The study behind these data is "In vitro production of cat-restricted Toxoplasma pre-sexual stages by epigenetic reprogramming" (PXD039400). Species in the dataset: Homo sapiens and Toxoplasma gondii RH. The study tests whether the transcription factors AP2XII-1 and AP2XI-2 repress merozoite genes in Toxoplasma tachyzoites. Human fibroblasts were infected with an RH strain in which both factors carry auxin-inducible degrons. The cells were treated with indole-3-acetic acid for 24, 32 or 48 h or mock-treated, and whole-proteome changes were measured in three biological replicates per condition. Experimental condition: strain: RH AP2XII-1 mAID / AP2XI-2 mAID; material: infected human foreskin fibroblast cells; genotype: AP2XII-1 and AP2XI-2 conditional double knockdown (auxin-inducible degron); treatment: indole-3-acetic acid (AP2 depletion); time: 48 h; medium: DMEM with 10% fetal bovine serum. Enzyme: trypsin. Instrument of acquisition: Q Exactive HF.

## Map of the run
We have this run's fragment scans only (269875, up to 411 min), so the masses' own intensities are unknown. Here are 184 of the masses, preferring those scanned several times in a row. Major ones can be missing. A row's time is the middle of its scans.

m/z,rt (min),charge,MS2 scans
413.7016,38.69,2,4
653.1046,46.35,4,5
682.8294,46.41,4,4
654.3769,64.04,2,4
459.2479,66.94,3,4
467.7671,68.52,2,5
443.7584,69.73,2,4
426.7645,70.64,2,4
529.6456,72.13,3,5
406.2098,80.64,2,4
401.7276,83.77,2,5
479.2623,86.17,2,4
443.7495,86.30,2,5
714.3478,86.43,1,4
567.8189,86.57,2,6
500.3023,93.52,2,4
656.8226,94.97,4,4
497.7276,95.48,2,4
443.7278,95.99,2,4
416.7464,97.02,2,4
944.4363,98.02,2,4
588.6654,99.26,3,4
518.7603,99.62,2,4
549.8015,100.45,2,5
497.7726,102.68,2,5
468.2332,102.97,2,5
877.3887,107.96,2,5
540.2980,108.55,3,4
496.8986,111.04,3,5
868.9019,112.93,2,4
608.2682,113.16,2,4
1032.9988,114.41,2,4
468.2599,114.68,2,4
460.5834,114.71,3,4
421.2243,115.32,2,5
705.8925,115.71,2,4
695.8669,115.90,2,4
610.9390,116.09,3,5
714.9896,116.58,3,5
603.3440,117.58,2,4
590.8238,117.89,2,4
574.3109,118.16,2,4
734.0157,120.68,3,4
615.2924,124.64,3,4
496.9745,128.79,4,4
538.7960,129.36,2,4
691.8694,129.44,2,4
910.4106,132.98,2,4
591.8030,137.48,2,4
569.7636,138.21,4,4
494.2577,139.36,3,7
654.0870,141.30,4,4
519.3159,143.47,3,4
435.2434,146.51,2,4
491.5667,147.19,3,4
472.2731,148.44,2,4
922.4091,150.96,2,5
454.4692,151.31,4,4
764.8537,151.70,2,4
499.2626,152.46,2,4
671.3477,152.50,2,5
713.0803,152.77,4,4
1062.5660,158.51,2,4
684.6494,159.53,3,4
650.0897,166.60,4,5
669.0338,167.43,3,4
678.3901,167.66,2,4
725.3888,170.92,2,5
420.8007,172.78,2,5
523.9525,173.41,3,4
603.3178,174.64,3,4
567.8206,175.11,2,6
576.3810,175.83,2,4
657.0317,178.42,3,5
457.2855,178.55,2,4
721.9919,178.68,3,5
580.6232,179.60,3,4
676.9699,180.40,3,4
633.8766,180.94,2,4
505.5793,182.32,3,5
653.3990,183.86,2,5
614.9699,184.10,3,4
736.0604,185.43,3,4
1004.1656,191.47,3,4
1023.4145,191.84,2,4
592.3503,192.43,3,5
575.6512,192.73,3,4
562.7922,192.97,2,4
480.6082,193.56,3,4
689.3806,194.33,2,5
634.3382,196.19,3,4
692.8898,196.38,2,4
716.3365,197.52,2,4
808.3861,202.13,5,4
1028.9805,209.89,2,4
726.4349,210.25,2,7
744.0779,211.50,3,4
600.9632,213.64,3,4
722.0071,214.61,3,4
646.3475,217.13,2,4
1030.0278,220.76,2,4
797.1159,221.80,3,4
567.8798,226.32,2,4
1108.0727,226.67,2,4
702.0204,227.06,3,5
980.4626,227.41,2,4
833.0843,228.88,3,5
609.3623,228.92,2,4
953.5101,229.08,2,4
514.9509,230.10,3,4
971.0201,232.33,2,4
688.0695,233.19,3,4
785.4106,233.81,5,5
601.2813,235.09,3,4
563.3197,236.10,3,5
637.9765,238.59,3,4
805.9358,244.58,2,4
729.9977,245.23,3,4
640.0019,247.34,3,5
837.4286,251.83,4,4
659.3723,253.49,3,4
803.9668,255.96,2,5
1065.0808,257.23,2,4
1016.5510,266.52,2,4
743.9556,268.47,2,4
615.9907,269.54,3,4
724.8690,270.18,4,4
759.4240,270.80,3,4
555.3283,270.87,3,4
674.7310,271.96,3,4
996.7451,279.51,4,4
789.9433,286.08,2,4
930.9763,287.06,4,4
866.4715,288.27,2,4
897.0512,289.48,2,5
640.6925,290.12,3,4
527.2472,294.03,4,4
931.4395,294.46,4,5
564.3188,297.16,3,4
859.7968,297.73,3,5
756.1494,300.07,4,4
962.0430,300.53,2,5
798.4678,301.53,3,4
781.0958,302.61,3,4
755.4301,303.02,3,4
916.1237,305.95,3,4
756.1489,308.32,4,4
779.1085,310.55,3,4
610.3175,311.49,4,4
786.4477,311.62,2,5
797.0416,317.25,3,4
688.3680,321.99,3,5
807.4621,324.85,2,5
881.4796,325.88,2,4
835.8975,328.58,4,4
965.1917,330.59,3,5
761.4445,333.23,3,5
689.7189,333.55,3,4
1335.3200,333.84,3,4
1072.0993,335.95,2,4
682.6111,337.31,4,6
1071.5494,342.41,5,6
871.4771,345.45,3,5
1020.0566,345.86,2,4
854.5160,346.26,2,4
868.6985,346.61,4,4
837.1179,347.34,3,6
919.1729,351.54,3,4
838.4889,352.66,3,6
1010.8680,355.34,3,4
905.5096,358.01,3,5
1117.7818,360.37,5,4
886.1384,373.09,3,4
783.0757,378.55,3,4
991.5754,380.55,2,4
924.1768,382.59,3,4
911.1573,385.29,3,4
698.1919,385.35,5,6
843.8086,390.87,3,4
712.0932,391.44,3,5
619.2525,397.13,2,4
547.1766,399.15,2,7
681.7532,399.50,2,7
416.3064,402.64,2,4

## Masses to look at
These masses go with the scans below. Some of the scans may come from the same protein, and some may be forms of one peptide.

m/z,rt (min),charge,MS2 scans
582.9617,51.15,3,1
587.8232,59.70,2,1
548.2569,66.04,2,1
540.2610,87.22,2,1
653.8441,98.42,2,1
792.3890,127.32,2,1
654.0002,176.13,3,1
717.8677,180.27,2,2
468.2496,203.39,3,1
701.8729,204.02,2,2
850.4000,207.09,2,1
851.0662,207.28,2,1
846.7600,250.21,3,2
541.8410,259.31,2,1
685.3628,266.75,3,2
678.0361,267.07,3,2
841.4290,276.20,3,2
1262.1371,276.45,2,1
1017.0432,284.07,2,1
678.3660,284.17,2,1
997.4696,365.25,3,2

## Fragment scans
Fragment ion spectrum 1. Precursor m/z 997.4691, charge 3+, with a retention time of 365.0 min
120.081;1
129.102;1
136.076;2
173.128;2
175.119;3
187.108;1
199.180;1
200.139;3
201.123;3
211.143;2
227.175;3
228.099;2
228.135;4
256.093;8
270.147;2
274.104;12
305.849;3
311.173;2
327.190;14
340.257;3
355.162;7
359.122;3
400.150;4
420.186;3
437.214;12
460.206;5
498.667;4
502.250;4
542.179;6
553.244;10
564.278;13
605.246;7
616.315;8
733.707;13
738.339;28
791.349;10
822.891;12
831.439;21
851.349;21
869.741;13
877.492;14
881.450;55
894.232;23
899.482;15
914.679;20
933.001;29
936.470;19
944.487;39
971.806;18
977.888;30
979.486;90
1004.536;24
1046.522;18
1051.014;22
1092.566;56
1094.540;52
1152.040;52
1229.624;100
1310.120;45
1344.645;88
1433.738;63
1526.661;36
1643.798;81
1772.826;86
Interpretation: GDTVSDLDSSQIEAEVDHILQSVDFDR 99%
Protein: Calcium-dependent protein kinase 1 (BN1205_107290, A0A0F7V4V1, Toxoplasma gondii)
Annotation: 120.08 imm(F); 173.13 int TV-CO; 175.12 y1; 187.11 int VS; 199.18 int IL-CO; 201.12 int TV; 227.18 int IL; 256.09 b3-H2O; 274.10 b3; 355.16 b4-H2O; 420.19 y3-NH3; 437.21 y3; 460.21 b5; 738.34 y6; 979.49 y8; 1051.01 y18^2; 1092.57 y9; 1094.54 y19^2; 1152.04 y20^2; 1229.62 y10; 1344.65 y11; 1643.80 y14; 1772.83 y15

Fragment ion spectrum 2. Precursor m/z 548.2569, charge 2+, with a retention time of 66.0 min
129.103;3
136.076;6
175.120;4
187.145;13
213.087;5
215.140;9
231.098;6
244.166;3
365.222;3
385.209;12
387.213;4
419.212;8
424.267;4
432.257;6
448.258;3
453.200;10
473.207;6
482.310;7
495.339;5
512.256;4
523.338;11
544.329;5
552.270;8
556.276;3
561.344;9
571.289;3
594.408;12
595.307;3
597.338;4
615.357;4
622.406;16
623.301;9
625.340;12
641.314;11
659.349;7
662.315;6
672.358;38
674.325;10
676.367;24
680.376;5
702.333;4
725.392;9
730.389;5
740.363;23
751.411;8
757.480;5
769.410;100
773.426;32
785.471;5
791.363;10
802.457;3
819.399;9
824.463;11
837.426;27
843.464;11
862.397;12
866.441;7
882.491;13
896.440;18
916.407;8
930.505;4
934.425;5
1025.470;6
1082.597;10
Interpretation: EEPDLM[+15.9949]FAK 90%
Protein: Myosin-A (O00934, Toxoplasma gondii)
Annotation: 129.10 y1-H2O; 231.10 a2; 365.22 y3; 387.21 y7-CH4SO^2; 419.21 y7^2; 448.26 y4-CH4SO; 512.26 y4; 561.34 y5-CH4SO; 625.34 y5; 676.37 y6-CH4SO; 740.36 y6; 773.43 y7-CH4SO; 819.40 y7-H2O; 837.43 y7

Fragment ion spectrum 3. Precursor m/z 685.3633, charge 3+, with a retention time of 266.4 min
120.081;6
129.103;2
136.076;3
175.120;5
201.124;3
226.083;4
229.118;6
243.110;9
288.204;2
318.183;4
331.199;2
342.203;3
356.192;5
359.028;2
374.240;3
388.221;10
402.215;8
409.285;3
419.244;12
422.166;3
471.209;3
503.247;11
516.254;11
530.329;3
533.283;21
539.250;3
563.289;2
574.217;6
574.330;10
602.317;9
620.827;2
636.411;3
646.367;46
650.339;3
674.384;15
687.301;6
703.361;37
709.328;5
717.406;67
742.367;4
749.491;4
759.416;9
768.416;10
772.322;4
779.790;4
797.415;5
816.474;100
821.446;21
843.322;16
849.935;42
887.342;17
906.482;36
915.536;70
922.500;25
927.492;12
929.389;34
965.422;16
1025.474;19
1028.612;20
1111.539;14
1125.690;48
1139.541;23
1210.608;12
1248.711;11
Interpretation: NQIYTTADPLVVAINPFR, carrying a sodium ion in place of a proton (+21.982 Da) at an undetermined site 90%
Protein: Myosin-A (O00934, Toxoplasma gondii)
Annotation: 120.08 imm(F); 136.08 imm(Y); 175.12 y1; 226.08 b2-NH3; 243.11 b2; 356.19 b3; 402.22 y3-NH3; 409.29 int PLVV; 419.24 y3; 516.25 y4-NH3; 533.28 y4; 646.37 y5; 717.41 y6; 759.42 y14-H2O^2; 768.42 y14^2; 816.47 y7; 849.94 y15^2; 906.48 y16^2; 915.54 y8; 929.39 b8; 1028.61 y9; 1111.54 a10; 1125.69 y10; 1139.54 b10

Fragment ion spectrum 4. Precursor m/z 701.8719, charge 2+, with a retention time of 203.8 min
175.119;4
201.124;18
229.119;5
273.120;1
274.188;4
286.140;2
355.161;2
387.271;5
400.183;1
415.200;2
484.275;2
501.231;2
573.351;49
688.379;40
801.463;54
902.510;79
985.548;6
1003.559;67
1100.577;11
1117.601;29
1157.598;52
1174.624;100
Interpretation: DLGNTTLDWIVR 99%
Protein: Myosin-A (O00934, Toxoplasma gondii)
Annotation: 175.12 y1; 201.12 a2; 229.12 b2; 273.12 int GNT; 274.19 y2; 286.14 b3; 387.27 y3; 400.18 b4; 415.20 int LDW; 501.23 b5; 573.35 y4; 688.38 y5; 801.46 y6; 902.51 y7; 985.55 y8-H2O; 1003.56 y8; 1100.58 y9-NH3; 1117.60 y9; 1157.60 y10-NH3; 1174.62 y10

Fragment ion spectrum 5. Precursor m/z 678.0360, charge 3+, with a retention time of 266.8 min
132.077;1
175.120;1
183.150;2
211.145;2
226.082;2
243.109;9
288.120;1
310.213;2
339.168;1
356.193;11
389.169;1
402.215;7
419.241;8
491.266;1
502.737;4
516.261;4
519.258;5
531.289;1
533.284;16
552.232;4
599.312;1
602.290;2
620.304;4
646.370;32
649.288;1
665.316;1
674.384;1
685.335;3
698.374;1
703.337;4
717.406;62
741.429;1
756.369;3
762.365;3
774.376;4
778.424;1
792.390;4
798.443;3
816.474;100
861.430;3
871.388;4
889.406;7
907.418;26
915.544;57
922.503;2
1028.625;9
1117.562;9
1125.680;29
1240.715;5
Relative to scan 3, this peptide measures about 21.98 Da lighter. Shared peaks include that scan's y3, y4, y5, y6, y7, y8, y9 and y10. Moved by the same mass: scan 3's b8 to 907.42, b10 to 1117.56.
Interpretation: NQIYTTADPLVVAINPFR 99%
Protein: Myosin-A (O00934, Toxoplasma gondii)
Annotation: 175.12 y1; 183.15 int PL-CO; 211.15 int PL; 226.08 b2-NH3; 243.11 b2; 288.12 int TAD; 310.21 int PLV; 339.17 b3-NH3; 356.19 b3; 389.17 int TTAD; 402.22 y3-NH3; 419.24 y3; 516.26 y4-NH3; 519.26 b4; 533.28 y4; 602.29 b5-H2O; 620.30 b5; 646.37 y5; 703.34 b6-H2O; 717.41 y6; 774.38 b7-H2O; 792.39 b7; 816.47 y7; 889.41 b8-H2O; 907.42 b8; 915.54 y8; 1028.63 y9; 1117.56 b10; 1125.68 y10; 1240.72 y11

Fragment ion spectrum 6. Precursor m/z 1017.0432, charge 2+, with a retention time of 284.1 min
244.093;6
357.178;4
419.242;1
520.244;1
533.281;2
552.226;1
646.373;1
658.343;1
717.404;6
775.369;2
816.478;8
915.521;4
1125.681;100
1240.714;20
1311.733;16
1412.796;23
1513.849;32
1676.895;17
Relative to scan 5, the neutral mass is about 0.99 Da heavier. Recurring here: scan 5's y3, y4, y5, y6, y7, y10 and y11. Shifted by that mass: that scan's b2 to 244.09, b3 to 357.18, b4 to 520.24.
Interpretation: N[+0.9840]QIYTTADPLVVAINPFR 90%; else NQ[+0.9840]IYTTADPLVVAINPFR 10%
Protein: Myosin-A (O00934, Toxoplasma gondii)
Annotation for the leading candidate: 244.09 b2; 357.18 b3; 419.24 y3; 520.24 b4; 533.28 y4; 646.37 y5; 717.40 y6; 775.37 b7-H2O; 816.48 y7; 1125.68 y10; 1240.71 y11; 1311.73 y12; 1412.80 y13; 1513.85 y14; 1676.90 y15

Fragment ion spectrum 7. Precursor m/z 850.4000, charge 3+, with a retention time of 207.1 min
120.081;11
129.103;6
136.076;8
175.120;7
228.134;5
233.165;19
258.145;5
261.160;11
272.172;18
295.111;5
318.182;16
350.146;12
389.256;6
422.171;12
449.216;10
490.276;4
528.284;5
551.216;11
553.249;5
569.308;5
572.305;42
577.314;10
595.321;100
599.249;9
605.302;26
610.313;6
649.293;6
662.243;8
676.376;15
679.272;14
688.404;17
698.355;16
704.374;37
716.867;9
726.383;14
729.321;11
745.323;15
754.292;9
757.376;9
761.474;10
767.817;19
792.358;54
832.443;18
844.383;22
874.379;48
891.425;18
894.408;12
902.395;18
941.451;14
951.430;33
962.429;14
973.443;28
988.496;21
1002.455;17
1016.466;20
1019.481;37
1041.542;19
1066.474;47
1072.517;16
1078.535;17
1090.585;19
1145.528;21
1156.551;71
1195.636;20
Interpretation: LFGVTEVDDETWHQVLQEC[+57.0215]DK selected as M+1 99%
Protein: Calcium-dependent protein kinase 1 (BN1205_107290, A0A0F7V4V1, Toxoplasma gondii)
Annotation: 120.08 imm(F); 129.10 y1-H2O; 233.17 a2; 258.15 int GVT; 261.16 b2; 318.18 b3; 422.17 y3; 551.22 y4; 662.24 y5-NH3; 679.27 y5; 792.36 y6; 844.38 y13^2; 891.43 y7; 951.43 y15^2; 1002.46 y8-NH3; 1019.48 y8; 1066.47 y17^2; 1156.55 y9

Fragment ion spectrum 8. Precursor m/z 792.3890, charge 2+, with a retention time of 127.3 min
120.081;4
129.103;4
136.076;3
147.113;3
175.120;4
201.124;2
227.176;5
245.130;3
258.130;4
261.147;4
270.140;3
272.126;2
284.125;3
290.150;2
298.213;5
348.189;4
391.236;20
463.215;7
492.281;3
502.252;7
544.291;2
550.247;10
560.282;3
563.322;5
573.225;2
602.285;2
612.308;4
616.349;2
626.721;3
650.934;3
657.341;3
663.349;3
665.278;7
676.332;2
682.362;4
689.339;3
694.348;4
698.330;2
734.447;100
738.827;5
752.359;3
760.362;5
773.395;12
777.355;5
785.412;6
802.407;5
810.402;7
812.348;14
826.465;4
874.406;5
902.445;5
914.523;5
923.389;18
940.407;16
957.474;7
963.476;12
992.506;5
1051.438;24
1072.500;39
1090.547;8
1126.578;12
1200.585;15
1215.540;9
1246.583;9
Interpretation: LLAAFQQFDSDGSGK 99%
Protein: Calcium-dependent protein kinase 1 (BN1205_107290, A0A0F7V4V1, Toxoplasma gondii)
Annotation: 120.08 imm(F); 129.10 y1-H2O; 147.11 y1; 227.18 b2; 290.15 int AAF; 298.21 b3; 348.19 y4; 463.22 y5; 550.25 y6; 665.28 y7; 812.35 y8; 923.39 y9-NH3; 940.41 y9; 1051.44 y10-NH3; 1215.54 y11
Looks chimeric with: AAELKDFEETLYR/2 at m/z 792.90, with 175.12 y1; 272.13 b3; 810.40 y6; 957.47 y7; 1072.50 y8

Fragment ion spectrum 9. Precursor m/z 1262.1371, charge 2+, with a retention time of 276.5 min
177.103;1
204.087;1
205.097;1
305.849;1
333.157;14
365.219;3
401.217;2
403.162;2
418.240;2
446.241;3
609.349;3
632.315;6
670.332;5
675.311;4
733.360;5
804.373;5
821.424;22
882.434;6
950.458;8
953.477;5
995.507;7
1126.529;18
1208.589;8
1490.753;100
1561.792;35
Interpretation: GFQIWTDLAPSVKEEPDLMFAK selected as M+1 99%
Protein: Myosin-A (O00934, Toxoplasma gondii)
Annotation: 177.10 a2; 205.10 b2; 333.16 b3; 365.22 y3; 401.22 int IWT; 403.16 int WTD; 446.24 b4; 609.35 y5; 632.32 b5; 733.36 b6; 821.42 y7; 950.46 y8; 1490.75 y13; 1561.79 y14

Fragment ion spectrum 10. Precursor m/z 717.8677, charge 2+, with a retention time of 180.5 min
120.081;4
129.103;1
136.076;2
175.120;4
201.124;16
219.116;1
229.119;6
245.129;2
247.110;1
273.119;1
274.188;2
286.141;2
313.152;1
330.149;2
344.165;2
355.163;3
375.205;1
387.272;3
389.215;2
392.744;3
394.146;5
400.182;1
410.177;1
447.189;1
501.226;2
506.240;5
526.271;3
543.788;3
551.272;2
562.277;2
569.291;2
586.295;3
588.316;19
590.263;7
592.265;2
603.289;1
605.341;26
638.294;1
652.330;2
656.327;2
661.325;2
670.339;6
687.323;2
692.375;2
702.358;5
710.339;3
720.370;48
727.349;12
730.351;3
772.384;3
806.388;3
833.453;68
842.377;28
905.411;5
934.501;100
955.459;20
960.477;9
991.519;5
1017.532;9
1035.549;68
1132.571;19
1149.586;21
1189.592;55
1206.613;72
Relative to scan 4, the neutral mass is about 31.99 Da heavier. Shared peaks include scan 4's b2, b3, b4, b5, y1, y2 and y3. Moved by the same mass: scan 4's y4 to 605.34, y5 to 720.37, y6 to 833.45, y7 to 934.50, y8 to 1035.55.
Interpretation: DLGNTTLDW[+31.9898]IVR 90%
Protein: Myosin-A (O00934, Toxoplasma gondii)
Annotation: 175.12 y1; 201.12 a2; 229.12 b2; 273.12 int GNT; 274.19 y2; 286.14 b3; 387.27 y3; 400.18 b4; 447.19 int LDW[+31.9898]; 501.23 b5; 588.32 y4-NH3; 605.34 y4; 702.36 y5-H2O; 720.37 y5; 833.45 y6; 934.50 y7; 1017.53 y8-H2O; 1035.55 y8; 1132.57 y9-NH3; 1149.59 y9; 1189.59 y10-NH3; 1206.61 y10

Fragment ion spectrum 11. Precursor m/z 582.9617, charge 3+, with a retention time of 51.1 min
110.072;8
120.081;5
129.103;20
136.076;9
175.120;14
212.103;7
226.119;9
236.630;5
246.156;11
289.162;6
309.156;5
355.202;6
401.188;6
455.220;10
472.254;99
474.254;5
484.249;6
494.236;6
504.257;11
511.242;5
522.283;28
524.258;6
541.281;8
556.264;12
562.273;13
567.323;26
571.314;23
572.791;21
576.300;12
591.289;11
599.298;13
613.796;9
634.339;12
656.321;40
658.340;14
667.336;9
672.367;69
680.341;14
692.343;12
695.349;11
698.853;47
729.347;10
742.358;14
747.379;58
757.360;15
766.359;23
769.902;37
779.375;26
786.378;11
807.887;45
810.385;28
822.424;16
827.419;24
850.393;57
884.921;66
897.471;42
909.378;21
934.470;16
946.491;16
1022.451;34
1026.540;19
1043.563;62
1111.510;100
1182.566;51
Interpretation: GASTFKEEPQTVPEAR 90%
Protein: Transcription factor JunB (JUNB, P17275, Homo sapiens)
Annotation: 120.08 imm(F); 175.12 y1; 236.63 y4^2; 246.16 y2; 455.22 y4-NH3; 472.25 y4; 571.31 y5; 672.37 y6; 742.36 b14-H2O^2; 850.39 b8; 897.47 y8; 1026.54 y9

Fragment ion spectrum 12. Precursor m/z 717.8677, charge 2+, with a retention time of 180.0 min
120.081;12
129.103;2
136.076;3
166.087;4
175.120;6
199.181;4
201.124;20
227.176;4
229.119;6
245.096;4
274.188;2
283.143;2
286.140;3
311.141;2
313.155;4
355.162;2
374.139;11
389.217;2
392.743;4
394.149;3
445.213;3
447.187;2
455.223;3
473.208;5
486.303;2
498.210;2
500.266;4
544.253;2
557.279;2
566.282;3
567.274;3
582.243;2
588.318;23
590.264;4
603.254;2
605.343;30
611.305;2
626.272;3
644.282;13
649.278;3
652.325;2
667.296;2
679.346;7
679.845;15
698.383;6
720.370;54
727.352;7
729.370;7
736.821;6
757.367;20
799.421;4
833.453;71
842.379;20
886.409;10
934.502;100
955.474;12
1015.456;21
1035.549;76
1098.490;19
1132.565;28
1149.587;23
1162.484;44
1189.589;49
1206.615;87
Same precursor as scan 10. Shared peaks include scan 10's y2, y4, y5, y6, y7, y8, y9 and y10.
Interpretation: DLGNTTLDW[+31.9898]IVR 90%
Protein: Myosin-A (O00934, Toxoplasma gondii)
Annotation: 175.12 y1; 201.12 a2; 229.12 b2; 274.19 y2; 286.14 b3; 447.19 int LDW[+31.9898]; 588.32 y4-NH3; 605.34 y4; 720.37 y5; 833.45 y6; 934.50 y7; 1035.55 y8; 1132.57 y9-NH3; 1149.59 y9; 1189.59 y10-NH3; 1206.62 y10

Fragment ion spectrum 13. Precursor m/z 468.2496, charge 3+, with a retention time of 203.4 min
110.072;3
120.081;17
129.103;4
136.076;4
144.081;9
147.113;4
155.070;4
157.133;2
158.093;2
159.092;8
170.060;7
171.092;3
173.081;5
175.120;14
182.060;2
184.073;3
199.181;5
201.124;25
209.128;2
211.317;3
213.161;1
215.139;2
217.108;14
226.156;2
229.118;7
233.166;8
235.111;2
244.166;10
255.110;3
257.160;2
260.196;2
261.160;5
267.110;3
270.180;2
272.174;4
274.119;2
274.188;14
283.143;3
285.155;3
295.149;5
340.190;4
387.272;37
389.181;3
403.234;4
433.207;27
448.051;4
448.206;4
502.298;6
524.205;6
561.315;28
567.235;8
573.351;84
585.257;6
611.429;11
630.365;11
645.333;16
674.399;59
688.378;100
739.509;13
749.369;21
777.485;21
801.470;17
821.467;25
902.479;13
Same neutral mass as scan 4, at another charge and at about the same time. Shared peaks include that scan's b2, y1, y2, y3, y4 and y5.
Interpretation: DLGNTTLDWIVR 99%
Protein: Myosin-A (O00934, Toxoplasma gondii)
Annotation: 158.09 y1-NH3; 159.09 imm(W); 175.12 y1; 201.12 a2; 213.16 int IV; 215.14 int TL; 229.12 b2; 257.16 y2-NH3; 274.19 y2; 285.16 int LGN; 387.27 y3; 573.35 y4; 585.26 b6-NH3; 688.38 y5

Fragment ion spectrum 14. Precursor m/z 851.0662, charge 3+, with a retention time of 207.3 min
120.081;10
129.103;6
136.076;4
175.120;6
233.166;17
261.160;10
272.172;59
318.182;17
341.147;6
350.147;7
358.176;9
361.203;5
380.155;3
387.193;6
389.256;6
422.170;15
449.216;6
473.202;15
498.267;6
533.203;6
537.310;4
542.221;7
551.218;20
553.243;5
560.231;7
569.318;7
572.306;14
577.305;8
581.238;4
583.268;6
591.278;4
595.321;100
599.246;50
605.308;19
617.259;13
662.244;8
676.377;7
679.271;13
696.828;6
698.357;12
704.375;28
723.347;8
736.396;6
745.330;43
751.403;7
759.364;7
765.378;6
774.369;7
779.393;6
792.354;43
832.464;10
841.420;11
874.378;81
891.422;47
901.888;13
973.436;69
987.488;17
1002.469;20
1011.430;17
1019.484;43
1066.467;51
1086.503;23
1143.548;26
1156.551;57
Interpretation: LFGVTEVDDETWHQVLQEC[+57.0215]DK selected as M+3 99%
Protein: Calcium-dependent protein kinase 1 (BN1205_107290, A0A0F7V4V1, Toxoplasma gondii)
Annotation: 120.08 imm(F); 129.10 y1-H2O; 233.17 a2; 261.16 b2; 318.18 b3; 422.17 y3; 533.20 y4-H2O; 551.22 y4; 662.24 y5-NH3; 679.27 y5; 792.35 y6; 891.42 y7; 901.89 y14^2; 1002.47 y8-NH3; 1019.48 y8; 1066.47 y17^2; 1156.55 y9

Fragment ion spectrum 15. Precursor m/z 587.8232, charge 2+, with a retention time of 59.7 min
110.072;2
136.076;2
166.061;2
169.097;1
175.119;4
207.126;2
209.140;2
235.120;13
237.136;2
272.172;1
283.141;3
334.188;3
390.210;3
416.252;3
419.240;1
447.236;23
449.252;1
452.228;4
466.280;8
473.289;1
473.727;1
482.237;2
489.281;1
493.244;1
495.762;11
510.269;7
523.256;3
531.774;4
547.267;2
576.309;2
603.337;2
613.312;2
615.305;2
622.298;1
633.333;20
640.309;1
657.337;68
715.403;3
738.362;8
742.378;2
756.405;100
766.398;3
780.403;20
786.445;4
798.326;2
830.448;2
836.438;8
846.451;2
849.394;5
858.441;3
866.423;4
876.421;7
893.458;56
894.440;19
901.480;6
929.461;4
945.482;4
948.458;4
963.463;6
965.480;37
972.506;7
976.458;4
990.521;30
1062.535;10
Interpretation: LAPHVFYTAR 99%
Protein: Myosin-A (O00934, Toxoplasma gondii)
Annotation: 110.07 imm(H); 136.08 imm(Y); 169.10 int AP; 175.12 y1; 207.13 int PH-CO; 209.14 int HV-CO; 235.12 int PH; 237.14 int HV; 334.19 int PHV; 419.24 b4; 447.24 y7^2; 493.24 y4-NH3; 495.76 y8^2; 510.27 y4; 547.27 int HVFY; 640.31 y5-NH3; 657.34 y5; 756.41 y6; 893.46 y7; 972.51 y8-H2O; 990.52 y8
Looks chimeric with: STAYEDYYYHPPPR/3 at m/z 586.93, with 272.17 y2; 466.28 y4; 603.34 y5; 766.40 y6; 929.46 y7

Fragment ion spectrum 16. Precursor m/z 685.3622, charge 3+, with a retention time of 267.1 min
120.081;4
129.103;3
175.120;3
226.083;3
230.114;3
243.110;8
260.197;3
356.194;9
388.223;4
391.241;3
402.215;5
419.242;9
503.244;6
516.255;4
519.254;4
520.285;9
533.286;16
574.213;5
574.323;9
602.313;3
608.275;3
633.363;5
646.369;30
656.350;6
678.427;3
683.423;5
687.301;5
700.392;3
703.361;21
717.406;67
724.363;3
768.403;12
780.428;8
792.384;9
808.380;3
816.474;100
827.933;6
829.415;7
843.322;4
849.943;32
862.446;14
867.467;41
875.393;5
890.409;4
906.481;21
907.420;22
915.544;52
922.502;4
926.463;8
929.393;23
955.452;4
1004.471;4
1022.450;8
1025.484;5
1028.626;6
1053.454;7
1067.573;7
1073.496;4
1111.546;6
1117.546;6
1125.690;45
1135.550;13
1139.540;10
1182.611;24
The same precursor as scan 3. The peaks in common include that scan's y6, y7, y8, y9, y10, y14^2, y15^2 and y16^2.
Interpretation: NQIYTTADPLVVAINPFR plus a sodium ion in place of a proton (+21.982 Da), site not determined 90%
Protein: Myosin-A (O00934, Toxoplasma gondii)
Annotation: 120.08 imm(F); 175.12 y1; 226.08 b2-NH3; 243.11 b2; 356.19 b3; 402.22 y3-NH3; 419.24 y3; 516.26 y4-NH3; 519.25 b4; 533.29 y4; 646.37 y5; 717.41 y6; 768.40 y14^2; 792.38 b7; 816.47 y7; 849.94 y15^2; 906.48 y16^2; 915.54 y8; 929.39 b8; 1028.63 y9; 1111.55 a10; 1125.69 y10; 1139.54 b10

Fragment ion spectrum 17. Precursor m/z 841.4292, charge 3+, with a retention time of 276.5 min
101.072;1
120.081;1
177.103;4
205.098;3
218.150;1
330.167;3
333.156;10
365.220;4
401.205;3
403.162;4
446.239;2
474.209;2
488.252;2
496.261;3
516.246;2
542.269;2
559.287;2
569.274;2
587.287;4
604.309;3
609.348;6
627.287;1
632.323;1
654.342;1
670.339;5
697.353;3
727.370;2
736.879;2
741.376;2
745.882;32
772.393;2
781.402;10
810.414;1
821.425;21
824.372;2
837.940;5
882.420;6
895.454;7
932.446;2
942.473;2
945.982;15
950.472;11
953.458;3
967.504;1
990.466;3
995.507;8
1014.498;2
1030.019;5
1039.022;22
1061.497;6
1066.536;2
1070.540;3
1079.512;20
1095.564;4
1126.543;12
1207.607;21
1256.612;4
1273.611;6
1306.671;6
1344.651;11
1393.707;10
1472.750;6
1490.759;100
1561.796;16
Interpretation: GFQIWTDLAPSVKEEPDLMFAK 99%
Protein: Myosin-A (O00934, Toxoplasma gondii)
Annotation: 101.07 imm(Q); 120.08 imm(F); 177.10 a2; 205.10 b2; 218.15 y2; 330.17 int TDL; 333.16 b3; 365.22 y3; 401.21 int TDLA; 403.16 int WTD; 446.24 b4; 496.26 y4; 516.25 int IWTD; 604.31 y10^2; 609.35 y5; 632.32 b5; 670.34 int PSVKEE; 697.35 y12^2; 736.88 y13-H2O^2; 745.88 y13^2; 772.39 y14-H2O^2; 781.40 y14^2; 821.43 y7; 837.94 y15^2; 895.45 y16^2; 945.98 y17^2; 950.47 y8; 1014.50 b9-H2O; 1030.02 y18-H2O^2; 1039.02 y18^2; 1061.50 y9-H2O; 1079.51 y9; 1095.56 y19^2; 1207.61 y10; 1306.67 y11; 1393.71 y12; 1472.75 y13-H2O; 1490.76 y13; 1561.80 y14

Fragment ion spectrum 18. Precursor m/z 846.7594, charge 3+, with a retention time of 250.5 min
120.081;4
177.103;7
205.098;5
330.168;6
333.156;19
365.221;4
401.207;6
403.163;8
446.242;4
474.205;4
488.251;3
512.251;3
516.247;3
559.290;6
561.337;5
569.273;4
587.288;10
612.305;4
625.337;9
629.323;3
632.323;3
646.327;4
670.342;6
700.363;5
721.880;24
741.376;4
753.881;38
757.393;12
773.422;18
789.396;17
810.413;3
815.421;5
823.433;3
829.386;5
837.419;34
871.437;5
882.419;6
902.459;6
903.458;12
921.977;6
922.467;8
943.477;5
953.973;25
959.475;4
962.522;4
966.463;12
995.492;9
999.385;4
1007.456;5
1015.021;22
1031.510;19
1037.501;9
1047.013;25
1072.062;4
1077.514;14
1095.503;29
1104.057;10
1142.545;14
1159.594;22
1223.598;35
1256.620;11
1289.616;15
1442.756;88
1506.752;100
Compared with scan 17, this peptide measures about 15.99 Da heavier. The peaks in common include scan 17's b2, b3, b4, b5 and y3. Moved by the same mass: that scan's y4 to 512.25, y5 to 625.34, y7 to 837.42, y8 to 966.46, y9 to 1095.50.
Interpretation: GFQIWTDLAPSVKEEPDLM[+15.9949]FAK 99%
Protein: Myosin-A (O00934, Toxoplasma gondii)
Annotation: 120.08 imm(F); 177.10 a2; 205.10 b2; 330.17 int TDL; 333.16 b3; 365.22 y3; 401.21 int TDLA; 403.16 int WTD; 446.24 b4; 512.25 y4; 516.25 int IWTD; 561.34 y5-CH4SO; 612.31 y10^2; 625.34 y5; 632.32 b5; 670.34 int PSVKEE; 721.88 y13-CH4SO^2; 753.88 y13^2; 773.42 y7-CH4SO; 789.40 y14^2; 837.42 y7; 902.46 y8-CH4SO; 903.46 y16^2; 921.98 y17-CH4SO^2; 943.48 b8-H2O; 953.97 y17^2; 966.46 y8; 1015.02 y18-CH4SO^2; 1031.51 y9-CH4SO; 1047.01 y18^2; 1095.50 y9; 1159.59 y10-CH4SO; 1223.60 y10; 1442.76 y13-CH4SO; 1506.75 y13

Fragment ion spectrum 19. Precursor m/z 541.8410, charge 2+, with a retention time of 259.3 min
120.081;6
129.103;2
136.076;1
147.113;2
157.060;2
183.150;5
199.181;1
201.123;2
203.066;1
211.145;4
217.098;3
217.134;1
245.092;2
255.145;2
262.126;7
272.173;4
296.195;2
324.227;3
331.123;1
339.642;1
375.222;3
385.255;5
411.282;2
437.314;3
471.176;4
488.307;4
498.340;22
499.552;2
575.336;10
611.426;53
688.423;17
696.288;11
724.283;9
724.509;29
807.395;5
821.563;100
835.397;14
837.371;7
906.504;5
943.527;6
Interpretation: FNPLLLIPR 99%
Protein: Uncharacterized protein (BN1205_081410, B9QEV1, Toxoplasma gondii)
Annotation: 120.08 imm(F); 183.15 int PL-CO; 211.15 int PL; 245.09 b2-NH3; 255.15 y2-NH3; 272.17 y2; 324.23 int PLL; 385.26 y3; 411.28 y7^2; 437.31 int PLLL; 498.34 y4; 611.43 y5; 724.51 y6; 821.56 y7

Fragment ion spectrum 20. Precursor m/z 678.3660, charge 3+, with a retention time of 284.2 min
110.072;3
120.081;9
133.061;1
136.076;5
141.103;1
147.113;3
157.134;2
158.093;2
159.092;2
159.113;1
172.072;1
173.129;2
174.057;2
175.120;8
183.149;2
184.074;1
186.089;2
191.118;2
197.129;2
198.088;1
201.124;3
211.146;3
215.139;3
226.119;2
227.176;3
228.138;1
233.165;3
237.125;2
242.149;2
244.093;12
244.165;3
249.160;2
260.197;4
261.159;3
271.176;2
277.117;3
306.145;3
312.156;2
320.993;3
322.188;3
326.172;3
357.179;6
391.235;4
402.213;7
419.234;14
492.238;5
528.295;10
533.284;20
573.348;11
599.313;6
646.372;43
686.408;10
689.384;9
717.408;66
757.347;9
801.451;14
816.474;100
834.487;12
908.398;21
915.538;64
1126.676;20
Same neutral mass as scan 6, in a different charge state and at about the same time. The peaks in common include scan 6's b2, b3, y3, y4, y5, y6 and y7.
Interpretation: N[+0.9840]QIYTTADPLVVAINPFR 90%; else NQ[+0.9840]IYTTADPLVVAINPFR 10%
Protein: Myosin-A (O00934, Toxoplasma gondii)
Annotation for the leading candidate: 120.08 imm(F); 136.08 imm(Y); 158.09 y1-NH3; 175.12 y1; 183.15 int PL-CO; 211.15 int PL; 242.15 int QI; 244.09 b2; 322.19 y2; 326.17 int DPL; 357.18 b3; 402.21 y3-NH3; 419.23 y3; 533.28 y4; 646.37 y5; 717.41 y6; 816.47 y7; 908.40 b8; 915.54 y8

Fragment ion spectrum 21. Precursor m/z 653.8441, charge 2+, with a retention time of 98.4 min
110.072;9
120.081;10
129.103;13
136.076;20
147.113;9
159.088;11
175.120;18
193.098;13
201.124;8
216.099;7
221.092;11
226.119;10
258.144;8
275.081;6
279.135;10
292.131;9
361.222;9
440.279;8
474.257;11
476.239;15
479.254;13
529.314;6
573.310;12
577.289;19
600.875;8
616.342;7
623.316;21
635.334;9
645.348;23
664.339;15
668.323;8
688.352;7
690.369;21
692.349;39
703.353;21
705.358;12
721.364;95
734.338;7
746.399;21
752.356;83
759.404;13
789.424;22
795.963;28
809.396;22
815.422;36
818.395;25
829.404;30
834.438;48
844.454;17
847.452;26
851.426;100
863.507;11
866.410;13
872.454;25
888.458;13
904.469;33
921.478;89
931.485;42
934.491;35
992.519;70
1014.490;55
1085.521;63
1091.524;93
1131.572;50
Interpretation: GVSAASLGSAFSPR 90%
Protein: Uncharacterized protein (BN1205_081410, B9QEV1, Toxoplasma gondii)
Annotation: 120.08 imm(F); 129.10 a2; 175.12 y1; 216.10 int GSA; 226.12 b3-H2O; 258.14 int VSA; 664.34 y6; 703.35 y7-H2O; 721.36 y7; 834.44 y8; 904.47 y9-NH3; 921.48 y9; 992.52 y10
Looks chimeric with: GYAYVEFDSVR/2 at m/z 653.31, with 221.09 b2; 292.13 b3; 361.22 y3; 623.32 y5; 752.36 y6; 851.43 y7; 1014.49 y8; 1085.52 y9

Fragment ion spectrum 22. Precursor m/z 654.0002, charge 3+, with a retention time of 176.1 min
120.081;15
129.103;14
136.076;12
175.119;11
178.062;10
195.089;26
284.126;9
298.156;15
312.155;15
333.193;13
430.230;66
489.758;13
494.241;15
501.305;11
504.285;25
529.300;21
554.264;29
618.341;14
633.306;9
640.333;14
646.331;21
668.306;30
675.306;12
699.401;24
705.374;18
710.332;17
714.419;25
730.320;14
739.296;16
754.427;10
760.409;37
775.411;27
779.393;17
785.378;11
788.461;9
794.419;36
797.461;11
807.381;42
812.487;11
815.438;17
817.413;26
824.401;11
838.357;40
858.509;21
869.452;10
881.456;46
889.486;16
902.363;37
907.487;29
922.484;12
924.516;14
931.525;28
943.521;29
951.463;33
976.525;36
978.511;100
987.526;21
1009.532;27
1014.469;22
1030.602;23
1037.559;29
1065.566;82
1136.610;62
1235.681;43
Interpretation: no reliable match
Several fragments fit a peptide of similar m/z: GHPVDLGVFSHIAVVPADK/3 at m/z 653.36, with 195.09 b2; 430.23 y4; 529.30 y5; 699.40 y7; 775.41 b8; 812.49 y8; 922.48 b9

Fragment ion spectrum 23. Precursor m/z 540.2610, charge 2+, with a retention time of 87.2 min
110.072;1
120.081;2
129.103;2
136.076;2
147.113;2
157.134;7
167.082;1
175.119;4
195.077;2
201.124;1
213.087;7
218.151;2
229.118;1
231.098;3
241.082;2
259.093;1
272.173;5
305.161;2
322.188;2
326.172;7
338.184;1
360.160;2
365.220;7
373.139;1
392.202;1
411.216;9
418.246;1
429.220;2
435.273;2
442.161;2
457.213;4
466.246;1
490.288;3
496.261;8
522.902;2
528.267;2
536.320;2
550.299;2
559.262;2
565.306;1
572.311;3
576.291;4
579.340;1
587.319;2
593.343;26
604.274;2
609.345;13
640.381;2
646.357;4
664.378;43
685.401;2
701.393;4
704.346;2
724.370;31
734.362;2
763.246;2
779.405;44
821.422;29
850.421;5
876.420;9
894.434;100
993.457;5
Relative to scan 2, this peptide measures about 15.99 Da lighter. The peaks in common include scan 2's y3. Shifted by that mass, divided by the ion's charge: scan 2's y4 to 496.26, y5 to 609.35, y6 to 724.37, y7 to 821.42, y7^2 to 411.22.
Interpretation: EEPDLMFAK 99%
Protein: Myosin-A (O00934, Toxoplasma gondii)
Annotation: 120.08 imm(F); 129.10 y1-H2O; 147.11 y1; 201.12 y2-NH3; 218.15 y2; 231.10 a2; 241.08 b2-H2O; 259.09 b2; 326.17 int PDL; 360.16 int DLM; 365.22 y3; 392.20 int LMF; 411.22 y7^2; 457.21 int PDLM; 496.26 y4; 609.35 y5; 724.37 y6; 821.42 y7

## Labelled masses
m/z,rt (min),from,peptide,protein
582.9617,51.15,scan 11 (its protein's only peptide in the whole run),GASTFKEEPQTVPEAR,JUNB (rests on one peptide)
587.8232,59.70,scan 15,LAPHVFYTAR,Myosin-A (O00934)
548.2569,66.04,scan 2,EEPDLM[+15.9949]FAK,Myosin-A (O00934)
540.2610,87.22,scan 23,EEPDLMFAK,Myosin-A (O00934)
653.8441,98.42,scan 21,GVSAASLGSAFSPR,Uncharacterized protein (B9QEV1)
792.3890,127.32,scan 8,LLAAFQQFDSDGSGK,Calcium-dependent protein kinase 1 (A0A0F7V4V1)
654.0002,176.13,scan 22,unknown,-
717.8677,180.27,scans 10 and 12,DLGNTTLDW[+31.9898]IVR,Myosin-A (O00934)
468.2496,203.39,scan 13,DLGNTTLDWIVR,Myosin-A (O00934)
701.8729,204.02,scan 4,DLGNTTLDWIVR,Myosin-A (O00934)
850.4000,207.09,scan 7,LFGVTEVDDETWHQVLQEC[+57.0215]DK selected as M+1,Calcium-dependent protein kinase 1 (A0A0F7V4V1)
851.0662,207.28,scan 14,LFGVTEVDDETWHQVLQEC[+57.0215]DK selected as M+3,Calcium-dependent protein kinase 1 (A0A0F7V4V1)
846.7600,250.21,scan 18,GFQIWTDLAPSVKEEPDLM[+15.9949]FAK,Myosin-A (O00934)
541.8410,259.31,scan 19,FNPLLLIPR,Uncharacterized protein (B9QEV1)
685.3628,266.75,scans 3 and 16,"NQIYTTADPLVVAINPFR plus a sodium ion in place of a proton (+21.982 Da), site not determined",Myosin-A (O00934)
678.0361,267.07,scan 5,NQIYTTADPLVVAINPFR,Myosin-A (O00934)
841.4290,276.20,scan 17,GFQIWTDLAPSVKEEPDLMFAK,Myosin-A (O00934)
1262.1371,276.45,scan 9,GFQIWTDLAPSVKEEPDLMFAK selected as M+1,Myosin-A (O00934)
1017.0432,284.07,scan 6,N[+0.9840]QIYTTADPLVVAINPFR (site uncertain),Myosin-A (O00934)
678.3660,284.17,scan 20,N[+0.9840]QIYTTADPLVVAINPFR (site uncertain),Myosin-A (O00934)
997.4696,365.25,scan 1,GDTVSDLDSSQIEAEVDHILQSVDFDR,Calcium-dependent protein kinase 1 (A0A0F7V4V1)

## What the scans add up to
- Scans 1, 7, 8 and 14: 3 peptides of Calcium-dependent protein kinase 1 (BN1205_107290, A0A0F7V4V1, Toxoplasma gondii). These scans cover residues 418-444, 469-483 and 492-512 of its 537 residues.
- Scans 2, 3, 4, 5, 6, 9, 10, 12, 13, 15, 16, 17, 18, 20 and 23: 5 peptides of Myosin-A (O00934, Toxoplasma gondii). These scans cover residues 35-56, 126-155 and 165-174 of its 831 residues.
- Scans 19 and 21: 2 peptides of Uncharacterized protein (BN1205_081410, B9QEV1, Toxoplasma gondii). These scans cover residues 614-622 and 739-752 of its 1937 residues.